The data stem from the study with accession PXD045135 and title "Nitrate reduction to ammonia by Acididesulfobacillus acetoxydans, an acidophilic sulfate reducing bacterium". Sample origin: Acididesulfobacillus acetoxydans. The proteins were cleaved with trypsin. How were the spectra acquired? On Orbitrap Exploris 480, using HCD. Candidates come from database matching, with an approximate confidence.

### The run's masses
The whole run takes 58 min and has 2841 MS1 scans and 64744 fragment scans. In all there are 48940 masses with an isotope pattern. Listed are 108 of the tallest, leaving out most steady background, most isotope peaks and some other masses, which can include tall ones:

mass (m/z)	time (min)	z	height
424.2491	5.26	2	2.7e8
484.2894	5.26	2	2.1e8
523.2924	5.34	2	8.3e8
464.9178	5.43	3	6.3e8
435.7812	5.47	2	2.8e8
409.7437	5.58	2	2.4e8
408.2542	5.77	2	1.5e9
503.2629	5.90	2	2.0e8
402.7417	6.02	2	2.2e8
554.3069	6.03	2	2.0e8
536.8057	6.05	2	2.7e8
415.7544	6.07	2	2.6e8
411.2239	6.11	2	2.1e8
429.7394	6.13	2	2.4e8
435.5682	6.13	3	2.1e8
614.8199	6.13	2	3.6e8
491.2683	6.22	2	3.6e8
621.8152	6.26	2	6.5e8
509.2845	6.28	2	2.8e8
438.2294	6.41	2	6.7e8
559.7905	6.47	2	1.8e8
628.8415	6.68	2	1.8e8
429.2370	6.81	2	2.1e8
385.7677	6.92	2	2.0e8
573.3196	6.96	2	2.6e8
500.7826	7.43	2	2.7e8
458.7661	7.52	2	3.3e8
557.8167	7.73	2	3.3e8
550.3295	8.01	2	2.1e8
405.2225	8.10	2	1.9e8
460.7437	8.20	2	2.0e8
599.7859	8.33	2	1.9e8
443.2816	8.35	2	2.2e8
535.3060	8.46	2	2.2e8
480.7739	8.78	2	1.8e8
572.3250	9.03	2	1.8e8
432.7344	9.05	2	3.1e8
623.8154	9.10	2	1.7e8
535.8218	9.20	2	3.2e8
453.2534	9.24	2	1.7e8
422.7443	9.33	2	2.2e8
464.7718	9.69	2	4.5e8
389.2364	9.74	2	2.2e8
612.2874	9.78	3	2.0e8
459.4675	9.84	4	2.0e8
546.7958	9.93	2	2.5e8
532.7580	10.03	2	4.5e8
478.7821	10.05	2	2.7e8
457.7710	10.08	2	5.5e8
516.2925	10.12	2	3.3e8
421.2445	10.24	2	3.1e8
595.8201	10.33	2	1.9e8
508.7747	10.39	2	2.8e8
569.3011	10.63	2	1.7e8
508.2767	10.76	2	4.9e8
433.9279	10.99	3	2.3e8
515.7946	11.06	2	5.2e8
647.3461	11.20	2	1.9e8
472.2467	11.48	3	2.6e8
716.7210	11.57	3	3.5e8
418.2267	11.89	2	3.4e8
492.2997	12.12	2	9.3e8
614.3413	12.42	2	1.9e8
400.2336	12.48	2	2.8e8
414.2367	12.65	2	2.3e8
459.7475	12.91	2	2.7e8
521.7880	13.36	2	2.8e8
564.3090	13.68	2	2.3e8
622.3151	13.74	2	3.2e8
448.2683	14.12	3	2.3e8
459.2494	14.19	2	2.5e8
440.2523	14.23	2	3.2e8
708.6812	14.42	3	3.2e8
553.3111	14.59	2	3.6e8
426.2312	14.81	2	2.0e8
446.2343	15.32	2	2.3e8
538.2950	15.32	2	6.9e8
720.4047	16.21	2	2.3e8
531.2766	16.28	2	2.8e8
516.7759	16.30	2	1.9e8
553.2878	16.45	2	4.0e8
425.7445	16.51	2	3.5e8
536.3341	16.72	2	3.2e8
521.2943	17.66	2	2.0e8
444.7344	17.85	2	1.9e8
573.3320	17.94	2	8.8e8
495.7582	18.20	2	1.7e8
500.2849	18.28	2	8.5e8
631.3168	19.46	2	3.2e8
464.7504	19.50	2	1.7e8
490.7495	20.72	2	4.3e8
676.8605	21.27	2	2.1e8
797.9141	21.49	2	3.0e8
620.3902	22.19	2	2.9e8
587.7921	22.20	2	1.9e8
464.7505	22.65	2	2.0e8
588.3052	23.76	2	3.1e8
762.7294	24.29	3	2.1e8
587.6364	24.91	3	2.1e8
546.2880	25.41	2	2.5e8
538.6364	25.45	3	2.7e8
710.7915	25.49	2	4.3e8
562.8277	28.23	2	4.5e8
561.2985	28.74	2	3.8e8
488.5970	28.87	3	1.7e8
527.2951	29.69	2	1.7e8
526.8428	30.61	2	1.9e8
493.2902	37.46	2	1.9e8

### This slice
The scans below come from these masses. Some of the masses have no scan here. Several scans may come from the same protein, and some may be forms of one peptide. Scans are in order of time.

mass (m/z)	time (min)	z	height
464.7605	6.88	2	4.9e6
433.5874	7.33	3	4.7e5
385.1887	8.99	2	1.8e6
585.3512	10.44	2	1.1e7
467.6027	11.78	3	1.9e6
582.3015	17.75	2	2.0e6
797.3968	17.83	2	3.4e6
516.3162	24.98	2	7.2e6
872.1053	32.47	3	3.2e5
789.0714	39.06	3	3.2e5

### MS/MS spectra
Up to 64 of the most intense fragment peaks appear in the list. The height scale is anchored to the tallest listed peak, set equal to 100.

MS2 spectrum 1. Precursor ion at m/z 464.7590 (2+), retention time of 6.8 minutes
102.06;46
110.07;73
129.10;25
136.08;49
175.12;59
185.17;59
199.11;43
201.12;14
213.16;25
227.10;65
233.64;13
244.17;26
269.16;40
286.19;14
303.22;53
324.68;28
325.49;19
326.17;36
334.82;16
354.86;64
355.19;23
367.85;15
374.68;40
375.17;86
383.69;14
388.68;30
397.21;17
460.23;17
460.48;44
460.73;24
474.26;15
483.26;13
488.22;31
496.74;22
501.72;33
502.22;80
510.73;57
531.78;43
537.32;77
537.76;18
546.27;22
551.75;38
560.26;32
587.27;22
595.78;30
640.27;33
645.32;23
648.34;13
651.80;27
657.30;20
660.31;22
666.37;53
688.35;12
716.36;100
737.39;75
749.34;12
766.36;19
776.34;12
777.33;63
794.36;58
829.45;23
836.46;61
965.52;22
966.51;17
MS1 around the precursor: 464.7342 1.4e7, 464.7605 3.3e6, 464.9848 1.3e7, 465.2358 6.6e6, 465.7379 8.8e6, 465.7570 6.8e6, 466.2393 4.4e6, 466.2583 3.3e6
Putative IDs:
* VLANADTPK [very likely]
Assigned peaks:
102.06;46 <?>
110.07;73 <?>
129.10;25 <y(1)-H2O>
136.08;49 <?>
175.12;59 <?>
185.17;59 <a(2)>
199.11;43 <?>
201.12;14 <?>
213.16;25 <b(2)>
227.10;65 <?>
233.64;13 <?>
244.17;26 <y(2)>
269.16;40 <?>
286.19;14 <?>
303.22;53 <?>
324.68;28 <?>
325.49;19 <?>
326.17;36 <?>
334.82;16 <?>
354.86;64 <?>
355.19;23 <?>
367.85;15 <?>
374.68;40 <?>
375.17;86 <?>
383.69;14 <?>
388.68;30 <?>
397.21;17 <?>
460.23;17 <?>
460.48;44 <?>
460.73;24 <?>
474.26;15 <?>
483.26;13 <?>
488.22;31 <?>
496.74;22 <?>
501.72;33 <?>
502.22;80 <?>
510.73;57 <?>
531.78;43 <?>
537.32;77 <?>
537.76;18 <?>
546.27;22 <?>
551.75;38 <?>
560.26;32 <?>
587.27;22 <?>
595.78;30 <?>
640.27;33 <?>
645.32;23 <y(6)>
648.34;13 <?>
651.80;27 <?>
657.30;20 <?>
660.31;22 <?>
666.37;53 <?>
688.35;12 <?>
716.36;100 <y(7)>
737.39;75 <?>
749.34;12 <?>
766.36;19 <?>
776.34;12 <?>
777.33;63 <?>
794.36;58 <?>
829.45;23 <y(8)>
836.46;61 <?>
965.52;22 <?>
966.51;17 <?>
Likely also present: QADREGHPEVAEAYKR/4 at m/z 464.73, with 175.12 (y(1)), 303.22 (y(2)), 537.32 (y(4)), 657.30 (b(6)), 737.39 (y(6)), 794.36 (b(7)), 836.46 (y(7))

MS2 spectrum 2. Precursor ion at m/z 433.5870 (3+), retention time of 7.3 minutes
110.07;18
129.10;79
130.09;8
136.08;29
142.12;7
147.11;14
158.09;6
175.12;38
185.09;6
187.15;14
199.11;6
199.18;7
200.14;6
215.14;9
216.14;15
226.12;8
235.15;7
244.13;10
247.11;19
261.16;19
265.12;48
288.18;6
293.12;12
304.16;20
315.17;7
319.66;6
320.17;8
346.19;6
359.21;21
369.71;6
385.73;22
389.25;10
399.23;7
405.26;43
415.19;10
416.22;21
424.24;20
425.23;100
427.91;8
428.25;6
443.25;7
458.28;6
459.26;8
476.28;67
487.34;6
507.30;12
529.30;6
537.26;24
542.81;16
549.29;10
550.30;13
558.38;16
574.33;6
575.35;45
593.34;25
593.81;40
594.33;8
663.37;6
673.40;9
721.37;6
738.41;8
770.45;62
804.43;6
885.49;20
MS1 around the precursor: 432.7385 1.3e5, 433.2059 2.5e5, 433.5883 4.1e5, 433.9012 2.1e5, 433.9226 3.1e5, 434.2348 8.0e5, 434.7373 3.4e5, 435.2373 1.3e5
Putative IDs:
* LTAKDPDALRAK [near certain]
Assigned peaks:
110.07;18 <?>
129.10;79 <y(1)-H2O>
130.09;8 <y(1)-NH3>
136.08;29 <?>
142.12;7 <?>
147.11;14 <y(1)>
158.09;6 <?>
175.12;38 <?>
185.09;6 <?>
187.15;14 <a(2)>
199.11;6 <?>
199.18;7 <?>
200.14;6 <y(2)-H2O>
215.14;9 <b(2)>
216.14;15 <?>
226.12;8 <?>
235.15;7 <?>
244.13;10 <?>
247.11;19 <?>
261.16;19 <?>
265.12;48 <?>
288.18;6 <?>
293.12;12 <?>
304.16;20 <?>
315.17;7 <int(AKD)>
319.66;6 <?>
320.17;8 <?>
346.19;6 <?>
359.21;21 <?>
369.71;6 <?>
385.73;22 <y(7)^2>
389.25;10 <?>
399.23;7 <?>
405.26;43 <?>
415.19;10 <?>
416.22;21 <?>
424.24;20 <?>
425.23;100 <?>
427.91;8 <precursor-NH3^3>
428.25;6 <?>
443.25;7 <y(8)^2>
458.28;6 <?>
459.26;8 <?>
476.28;67 <?>
487.34;6 <y(4)>
507.30;12 <y(9)^2>
529.30;6 <b(5)>
537.26;24 <?>
542.81;16 <y(10)^2>
549.29;10 <?>
550.30;13 <?>
558.38;16 <y(5)>
574.33;6 <?>
575.35;45 <?>
593.34;25 <y(11)^2>
593.81;40 <?>
594.33;8 <?>
663.37;6 <?>
673.40;9 <y(6)>
721.37;6 <?>
738.41;8 <?>
770.45;62 <y(7)>
804.43;6 <?>
885.49;20 <y(8)>

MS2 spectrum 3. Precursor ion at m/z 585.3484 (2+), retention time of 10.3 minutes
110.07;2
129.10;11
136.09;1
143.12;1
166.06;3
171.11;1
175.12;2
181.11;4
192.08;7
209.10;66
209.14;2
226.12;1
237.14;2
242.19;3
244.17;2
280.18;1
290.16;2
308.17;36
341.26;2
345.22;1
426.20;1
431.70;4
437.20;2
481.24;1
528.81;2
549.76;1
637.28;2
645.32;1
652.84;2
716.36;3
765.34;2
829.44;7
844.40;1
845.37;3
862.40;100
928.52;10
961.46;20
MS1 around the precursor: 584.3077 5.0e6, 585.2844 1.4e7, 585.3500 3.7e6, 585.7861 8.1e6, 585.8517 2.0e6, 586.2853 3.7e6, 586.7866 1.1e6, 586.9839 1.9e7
Relative to scan 1, this peptide measures about 241.18 Da heavier. Shared peaks include that scan's y(2), y(6), y(7) and y(8).
Putative IDs:
* LKVLANADTPK [very likely]
Assigned peaks:
110.07;2 <?>
129.10;11 <y(1)-H2O>
136.09;1 <?>
143.12;1 <?>
166.06;3 <?>
171.11;1 <?>
175.12;2 <?>
181.11;4 <?>
192.08;7 <?>
209.10;66 <?>
209.14;2 <?>
226.12;1 <?>
237.14;2 <?>
242.19;3 <b(2)>
244.17;2 <y(2)>
280.18;1 <?>
290.16;2 <?>
308.17;36 <?>
341.26;2 <b(3)>
345.22;1 <y(3)>
426.20;1 <?>
431.70;4 <?>
437.20;2 <?>
481.24;1 <?>
528.81;2 <y(10)^2>
549.76;1 <?>
637.28;2 <?>
645.32;1 <y(6)>
652.84;2 <?>
716.36;3 <y(7)>
765.34;2 <?>
829.44;7 <y(8)>
844.40;1 <?>
845.37;3 <?>
862.40;100 <?>
928.52;10 <y(9)>
961.46;20 <?>
Likely also present: AHVPQAEMMR/2 at m/z 585.28, with 175.12 (y(1)), 209.10 (b(2)), 308.17 (b(3)), 437.20 (y(3)), 637.28 (y(5)), 765.34 (y(6)), 862.40 (y(7)), 961.46 (y(8))

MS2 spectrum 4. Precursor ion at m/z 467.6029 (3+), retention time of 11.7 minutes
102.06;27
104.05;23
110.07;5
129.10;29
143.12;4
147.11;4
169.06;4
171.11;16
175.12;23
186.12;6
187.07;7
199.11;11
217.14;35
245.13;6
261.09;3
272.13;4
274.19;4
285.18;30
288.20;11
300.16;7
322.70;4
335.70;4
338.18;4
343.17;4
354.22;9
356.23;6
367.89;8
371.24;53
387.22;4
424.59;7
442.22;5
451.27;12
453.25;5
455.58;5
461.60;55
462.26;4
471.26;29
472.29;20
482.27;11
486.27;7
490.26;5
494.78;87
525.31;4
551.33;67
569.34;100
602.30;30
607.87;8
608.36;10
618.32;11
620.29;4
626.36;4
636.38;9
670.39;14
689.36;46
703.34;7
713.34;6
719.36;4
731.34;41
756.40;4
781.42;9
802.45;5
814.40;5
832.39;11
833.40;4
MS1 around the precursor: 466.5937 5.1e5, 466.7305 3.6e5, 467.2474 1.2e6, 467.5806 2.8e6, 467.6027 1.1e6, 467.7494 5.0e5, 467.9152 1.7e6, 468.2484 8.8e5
Putative IDs:
* EGLISKEEAIRR [near certain]
Assigned peaks:
102.06;27 <a(1)>
104.05;23 <?>
110.07;5 <?>
129.10;29 <?>
143.12;4 <?>
147.11;4 <?>
169.06;4 <b(2)-H2O>
171.11;16 <?>
175.12;23 <y(1)>
186.12;6 <?>
187.07;7 <b(2)>
199.11;11 <?>
217.14;35 <?>
245.13;6 <?>
261.09;3 <?>
272.13;4 <?>
274.19;4 <?>
285.18;30 <?>
288.20;11 <?>
300.16;7 <b(3)>
322.70;4 <y(5)^2>
335.70;4 <?>
338.18;4 <?>
343.17;4 <?>
354.22;9 <?>
356.23;6 <?>
367.89;8 <y(9)^3>
371.24;53 <?>
387.22;4 <y(6)^2>
424.59;7 <y(11)^3>
442.22;5 <?>
451.27;12 <y(7)^2>
453.25;5 <?>
455.58;5 <?>
461.60;55 <precursor-H2O^3>
462.26;4 <?>
471.26;29 <?>
472.29;20 <?>
482.27;11 <?>
486.27;7 <y(8)-NH3^2>
490.26;5 <?>
494.78;87 <y(8)^2>
525.31;4 <?>
551.33;67 <y(9)^2>
569.34;100 <?>
602.30;30 <?>
607.87;8 <y(10)^2>
608.36;10 <?>
618.32;11 <?>
620.29;4 <?>
626.36;4 <y(5)-H2O>
636.38;9 <y(11)^2>
670.39;14 <?>
689.36;46 <?>
703.34;7 <?>
713.34;6 <?>
719.36;4 <?>
731.34;41 <?>
756.40;4 <y(6)-NH3>
781.42;9 <?>
802.45;5 <?>
814.40;5 <?>
832.39;11 <?>
833.40;4 <?>
Likely also present: KAGVDMETPTPVR/3 at m/z 467.58, with 274.19 (y(2)), 356.23 (b(4)), 371.24 (y(3)), 471.26 (b(5)), 472.29 (y(4)), 569.34 (y(5)), 602.30 (b(6)), 670.39 (y(6)), 731.34 (b(7))

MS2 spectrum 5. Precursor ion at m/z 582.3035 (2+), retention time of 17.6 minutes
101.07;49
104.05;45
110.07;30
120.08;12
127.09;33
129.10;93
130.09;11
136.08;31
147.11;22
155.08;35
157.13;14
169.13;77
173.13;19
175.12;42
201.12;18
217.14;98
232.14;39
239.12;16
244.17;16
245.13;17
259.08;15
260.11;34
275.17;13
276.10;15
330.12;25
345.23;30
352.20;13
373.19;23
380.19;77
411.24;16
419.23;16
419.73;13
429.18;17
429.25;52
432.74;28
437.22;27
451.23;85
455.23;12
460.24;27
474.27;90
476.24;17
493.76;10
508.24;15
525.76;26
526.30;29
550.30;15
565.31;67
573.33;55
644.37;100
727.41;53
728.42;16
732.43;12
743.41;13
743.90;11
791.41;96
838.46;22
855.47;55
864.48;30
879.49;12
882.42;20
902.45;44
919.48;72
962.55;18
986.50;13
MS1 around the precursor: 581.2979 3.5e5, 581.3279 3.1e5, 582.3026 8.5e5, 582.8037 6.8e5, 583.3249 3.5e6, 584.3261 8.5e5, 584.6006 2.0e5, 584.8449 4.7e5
Putative IDs:
* LMQM(ox)AVELGR [near certain]
Assigned peaks:
101.07;49 <imm Q>
104.05;45 <imm M>
110.07;30 <?>
120.08;12 <?>
127.09;33 <?>
129.10;93 <?>
130.09;11 <?>
136.08;31 <?>
147.11;22 <?>
155.08;35 <?>
157.13;14 <?>
169.13;77 <?>
173.13;19 <?>
175.12;42 <y(1)>
201.12;18 <?>
217.14;98 <a(2)>
232.14;39 <y(2)>
239.12;16 <?>
244.17;16 <?>
245.13;17 <b(2)>
259.08;15 <?>
260.11;34 <int(MQ)>
275.17;13 <?>
276.10;15 <int(QM(ox))>
330.12;25 <?>
345.23;30 <y(3)>
352.20;13 <?>
373.19;23 <b(3)>
380.19;77 <?>
411.24;16 <?>
419.23;16 <?>
419.73;13 <?>
429.18;17 <?>
429.25;52 <?>
432.74;28 <?>
437.22;27 <?>
451.23;85 <y(8)-H2O^2>
455.23;12 <?>
460.24;27 <y(8)^2>
474.27;90 <y(4)>
476.24;17 <?>
493.76;10 <y(9)-CH4SO^2>
508.24;15 <?>
525.76;26 <y(9)^2>
526.30;29 <?>
550.30;15 <precursor-CH4SO^2>
565.31;67 <?>
573.33;55 <y(5)>
644.37;100 <y(6)>
727.41;53 <?>
728.42;16 <?>
732.43;12 <?>
743.41;13 <?>
743.90;11 <?>
791.41;96 <y(7)>
838.46;22 <?>
855.47;55 <y(8)-CH4SO>
864.48;30 <?>
879.49;12 <?>
882.42;20 <?>
902.45;44 <y(8)-NH3>
919.48;72 <y(8)>
962.55;18 <?>
986.50;13 <?>

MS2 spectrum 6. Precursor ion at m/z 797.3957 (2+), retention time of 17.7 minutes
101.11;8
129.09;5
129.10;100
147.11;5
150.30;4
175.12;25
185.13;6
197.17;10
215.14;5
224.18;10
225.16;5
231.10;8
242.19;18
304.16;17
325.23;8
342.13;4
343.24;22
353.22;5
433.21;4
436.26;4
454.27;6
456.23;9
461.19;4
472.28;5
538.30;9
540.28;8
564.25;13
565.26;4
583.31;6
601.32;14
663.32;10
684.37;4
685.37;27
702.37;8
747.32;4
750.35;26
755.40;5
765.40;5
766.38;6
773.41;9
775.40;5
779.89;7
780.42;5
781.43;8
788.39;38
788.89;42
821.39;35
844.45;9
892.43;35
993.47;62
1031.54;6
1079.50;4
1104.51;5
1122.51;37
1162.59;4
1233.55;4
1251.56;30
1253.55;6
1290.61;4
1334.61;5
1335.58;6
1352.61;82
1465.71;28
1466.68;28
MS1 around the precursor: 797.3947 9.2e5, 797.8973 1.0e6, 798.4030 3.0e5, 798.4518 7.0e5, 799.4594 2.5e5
Putative IDs:
* KLTEETAASVMEER [near certain]
Assigned peaks:
101.11;8 <a(1)>
129.09;5 <?>
129.10;100 <?>
147.11;5 <?>
150.30;4 <?>
175.12;25 <y(1)>
185.13;6 <?>
197.17;10 <?>
215.14;5 <int(LT)>
224.18;10 <b(2)-H2O>
225.16;5 <b(2)-NH3>
231.10;8 <int(TE)>
242.19;18 <b(2)>
304.16;17 <y(2)>
325.23;8 <b(3)-H2O>
342.13;4 <?>
343.24;22 <b(3)>
353.22;5 <?>
433.21;4 <y(3)>
436.26;4 <?>
454.27;6 <b(4)-H2O>
456.23;9 <?>
461.19;4 <int(TEET)>
472.28;5 <b(4)>
538.30;9 <?>
540.28;8 <?>
564.25;13 <y(4)>
565.26;4 <?>
583.31;6 <b(5)-H2O>
601.32;14 <b(5)>
663.32;10 <y(5)>
684.37;4 <?>
685.37;27 <?>
702.37;8 <b(6)>
747.32;4 <?>
750.35;26 <y(6)>
755.40;5 <b(7)-H2O>
765.40;5 <?>
766.38;6 <?>
773.41;9 <b(7)>
775.40;5 <?>
779.89;7 <?>
780.42;5 <?>
781.43;8 <?>
788.39;38 <precursor-H2O^2>
788.89;42 <precursor-H2O^2 M+1>
821.39;35 <y(7)>
844.45;9 <b(8)>
892.43;35 <y(8)>
993.47;62 <y(9)>
1031.54;6 <?>
1079.50;4 <?>
1104.51;5 <y(10)-H2O>
1122.51;37 <y(10)>
1162.59;4 <?>
1233.55;4 <y(11)-H2O>
1251.56;30 <y(11)>
1253.55;6 <?>
1290.61;4 <?>
1334.61;5 <y(12)-H2O>
1335.58;6 <y(12)-NH3>
1352.61;82 <y(12)>
1465.71;28 <y(13)>
1466.68;28 <?>

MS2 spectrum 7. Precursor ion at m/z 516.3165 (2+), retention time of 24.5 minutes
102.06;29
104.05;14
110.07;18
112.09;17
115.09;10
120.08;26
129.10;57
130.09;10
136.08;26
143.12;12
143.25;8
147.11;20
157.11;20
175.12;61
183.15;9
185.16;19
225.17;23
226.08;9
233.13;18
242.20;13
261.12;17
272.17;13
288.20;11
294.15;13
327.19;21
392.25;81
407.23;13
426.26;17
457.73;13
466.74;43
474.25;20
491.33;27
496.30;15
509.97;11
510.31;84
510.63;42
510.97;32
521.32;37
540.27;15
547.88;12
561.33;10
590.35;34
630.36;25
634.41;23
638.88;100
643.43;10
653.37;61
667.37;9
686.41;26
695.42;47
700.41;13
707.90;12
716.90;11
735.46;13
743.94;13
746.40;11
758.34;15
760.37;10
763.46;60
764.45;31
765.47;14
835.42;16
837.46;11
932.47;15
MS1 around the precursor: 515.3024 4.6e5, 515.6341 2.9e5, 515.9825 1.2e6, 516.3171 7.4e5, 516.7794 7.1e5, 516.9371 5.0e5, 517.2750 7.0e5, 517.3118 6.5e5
Putative IDs: no reliable match

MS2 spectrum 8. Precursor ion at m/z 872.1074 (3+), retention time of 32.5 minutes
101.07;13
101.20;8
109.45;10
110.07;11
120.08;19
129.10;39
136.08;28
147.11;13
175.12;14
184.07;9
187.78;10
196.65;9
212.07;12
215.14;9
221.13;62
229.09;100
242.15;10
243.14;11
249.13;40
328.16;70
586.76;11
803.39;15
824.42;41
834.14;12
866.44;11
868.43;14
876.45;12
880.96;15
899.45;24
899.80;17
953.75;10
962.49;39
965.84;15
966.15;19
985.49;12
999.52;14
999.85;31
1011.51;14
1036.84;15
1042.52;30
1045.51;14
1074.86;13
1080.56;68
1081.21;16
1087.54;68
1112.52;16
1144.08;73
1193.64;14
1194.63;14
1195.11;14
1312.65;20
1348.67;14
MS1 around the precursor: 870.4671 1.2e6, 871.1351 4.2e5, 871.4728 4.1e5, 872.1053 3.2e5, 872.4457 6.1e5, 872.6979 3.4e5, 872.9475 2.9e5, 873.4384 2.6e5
Putative IDs:
* NNVISYYLSSEAGEADNLRWGKK [very likely]
Assigned peaks:
101.07;13 <?>
101.20;8 <?>
109.45;10 <?>
110.07;11 <?>
120.08;19 <?>
129.10;39 <y(1)-H2O>
136.08;28 <imm Y>
147.11;13 <y(1)>
175.12;14 <?>
184.07;9 <?>
187.78;10 <?>
196.65;9 <?>
212.07;12 <b(2)-NH3>
215.14;9 <?>
221.13;62 <?>
229.09;100 <b(2)>
242.15;10 <?>
243.14;11 <?>
249.13;40 <?>
328.16;70 <b(3)>
586.76;11 <?>
803.39;15 <?>
824.42;41 <y(15)^2>
834.14;12 <?>
866.44;11 <precursor-NH3^3>
868.43;14 <?>
876.45;12 <?>
880.96;15 <y(16)^2>
899.45;24 <?>
899.80;17 <?>
953.75;10 <?>
962.49;39 <y(17)^2>
965.84;15 <?>
966.15;19 <?>
985.49;12 <?>
999.52;14 <?>
999.85;31 <?>
1011.51;14 <?>
1036.84;15 <?>
1042.52;30 <?>
1045.51;14 <?>
1074.86;13 <?>
1080.56;68 <?>
1081.21;16 <?>
1087.54;68 <y(19)^2>
1112.52;16 <?>
1144.08;73 <y(20)^2>
1193.64;14 <?>
1194.63;14 <?>
1195.11;14 <?>
1312.65;20 <?>
1348.67;14 <?>

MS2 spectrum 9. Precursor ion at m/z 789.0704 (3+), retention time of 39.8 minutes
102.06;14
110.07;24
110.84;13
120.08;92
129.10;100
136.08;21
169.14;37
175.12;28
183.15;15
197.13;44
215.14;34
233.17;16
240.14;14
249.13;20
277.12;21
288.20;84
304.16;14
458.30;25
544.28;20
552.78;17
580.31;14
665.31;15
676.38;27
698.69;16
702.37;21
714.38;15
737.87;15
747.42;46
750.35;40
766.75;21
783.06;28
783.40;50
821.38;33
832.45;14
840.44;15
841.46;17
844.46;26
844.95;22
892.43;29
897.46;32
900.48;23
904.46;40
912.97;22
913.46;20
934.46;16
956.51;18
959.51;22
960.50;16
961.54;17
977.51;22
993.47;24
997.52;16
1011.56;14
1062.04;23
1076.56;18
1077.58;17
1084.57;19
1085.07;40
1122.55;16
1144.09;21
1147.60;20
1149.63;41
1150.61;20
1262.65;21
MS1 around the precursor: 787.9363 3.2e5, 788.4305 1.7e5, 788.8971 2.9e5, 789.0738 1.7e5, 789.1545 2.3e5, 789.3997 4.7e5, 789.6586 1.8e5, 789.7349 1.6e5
Compared with scan 6, the neutral mass is about 771.41 Da heavier. Shared peaks include that scan's y(1), y(2), y(6), y(7), y(8) and y(9).
Putative IDs:
* ELEMLRKLTEETAASVMEER [very likely]
Assigned peaks:
102.06;14 <a(1)>
110.07;24 <?>
110.84;13 <?>
120.08;92 <?>
129.10;100 <?>
136.08;21 <?>
169.14;37 <?>
175.12;28 <y(1)>
183.15;15 <?>
197.13;44 <?>
215.14;34 <a(2)>
233.17;16 <?>
240.14;14 <?>
249.13;20 <?>
277.12;21 <?>
288.20;84 <?>
304.16;14 <y(2)>
458.30;25 <?>
544.28;20 <?>
552.78;17 <?>
580.31;14 <?>
665.31;15 <?>
676.38;27 <?>
698.69;16 <?>
702.37;21 <?>
714.38;15 <?>
737.87;15 <?>
747.42;46 <?>
750.35;40 <y(6)>
766.75;21 <?>
783.06;28 <precursor-H2O^3>
783.40;50 <precursor-NH3^3>
821.38;33 <y(7)>
832.45;14 <?>
840.44;15 <?>
841.46;17 <?>
844.46;26 <?>
844.95;22 <?>
892.43;29 <y(8)>
897.46;32 <?>
900.48;23 <?>
904.46;40 <?>
912.97;22 <?>
913.46;20 <?>
934.46;16 <?>
956.51;18 <?>
959.51;22 <?>
960.50;16 <?>
961.54;17 <?>
977.51;22 <?>
993.47;24 <y(9)>
997.52;16 <y(17)^2>
1011.56;14 <?>
1062.04;23 <y(18)^2>
1076.56;18 <?>
1077.58;17 <?>
1084.57;19 <?>
1085.07;40 <?>
1122.55;16 <?>
1144.09;21 <?>
1147.60;20 <?>
1149.63;41 <?>
1150.61;20 <?>
1262.65;21 <?>

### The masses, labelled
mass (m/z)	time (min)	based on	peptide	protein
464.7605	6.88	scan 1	VLANADTPK	Pyruvate, phosphate dikinase (A0A8S0X7P4)
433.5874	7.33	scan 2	LTAKDPDALRAK	Pyruvate, phosphate dikinase (A0A8S0X7P4)
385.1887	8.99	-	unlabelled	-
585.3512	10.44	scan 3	LKVLANADTPK	Pyruvate, phosphate dikinase (A0A8S0X7P4)
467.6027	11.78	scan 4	EGLISKEEAIRR	Pyruvate, phosphate dikinase (A0A8S0X7P4)
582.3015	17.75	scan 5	LMQM(ox)AVELGR	Pyruvate, phosphate dikinase (A0A8S0X7P4)
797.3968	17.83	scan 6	KLTEETAASVMEER	Pyruvate, phosphate dikinase (A0A8S0X7P4)
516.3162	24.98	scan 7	unlabelled	-
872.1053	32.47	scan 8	NNVISYYLSSEAGEADNLRWGKK	Ketoisovalerate oxidoreductase subunit VorB (A0A8S0Y1U5)
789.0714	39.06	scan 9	ELEMLRKLTEETAASVMEER	Pyruvate, phosphate dikinase (A0A8S0X7P4)

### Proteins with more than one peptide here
- Scans 1, 2, 3, 4, 5, 6 and 9: 7 peptides of Pyruvate, phosphate dikinase (DEACI_1288, A0A8S0X7P4). These scans cover residues 354-365, 530-540, 638-649, 716-735 and 815-824 of its 880 residues.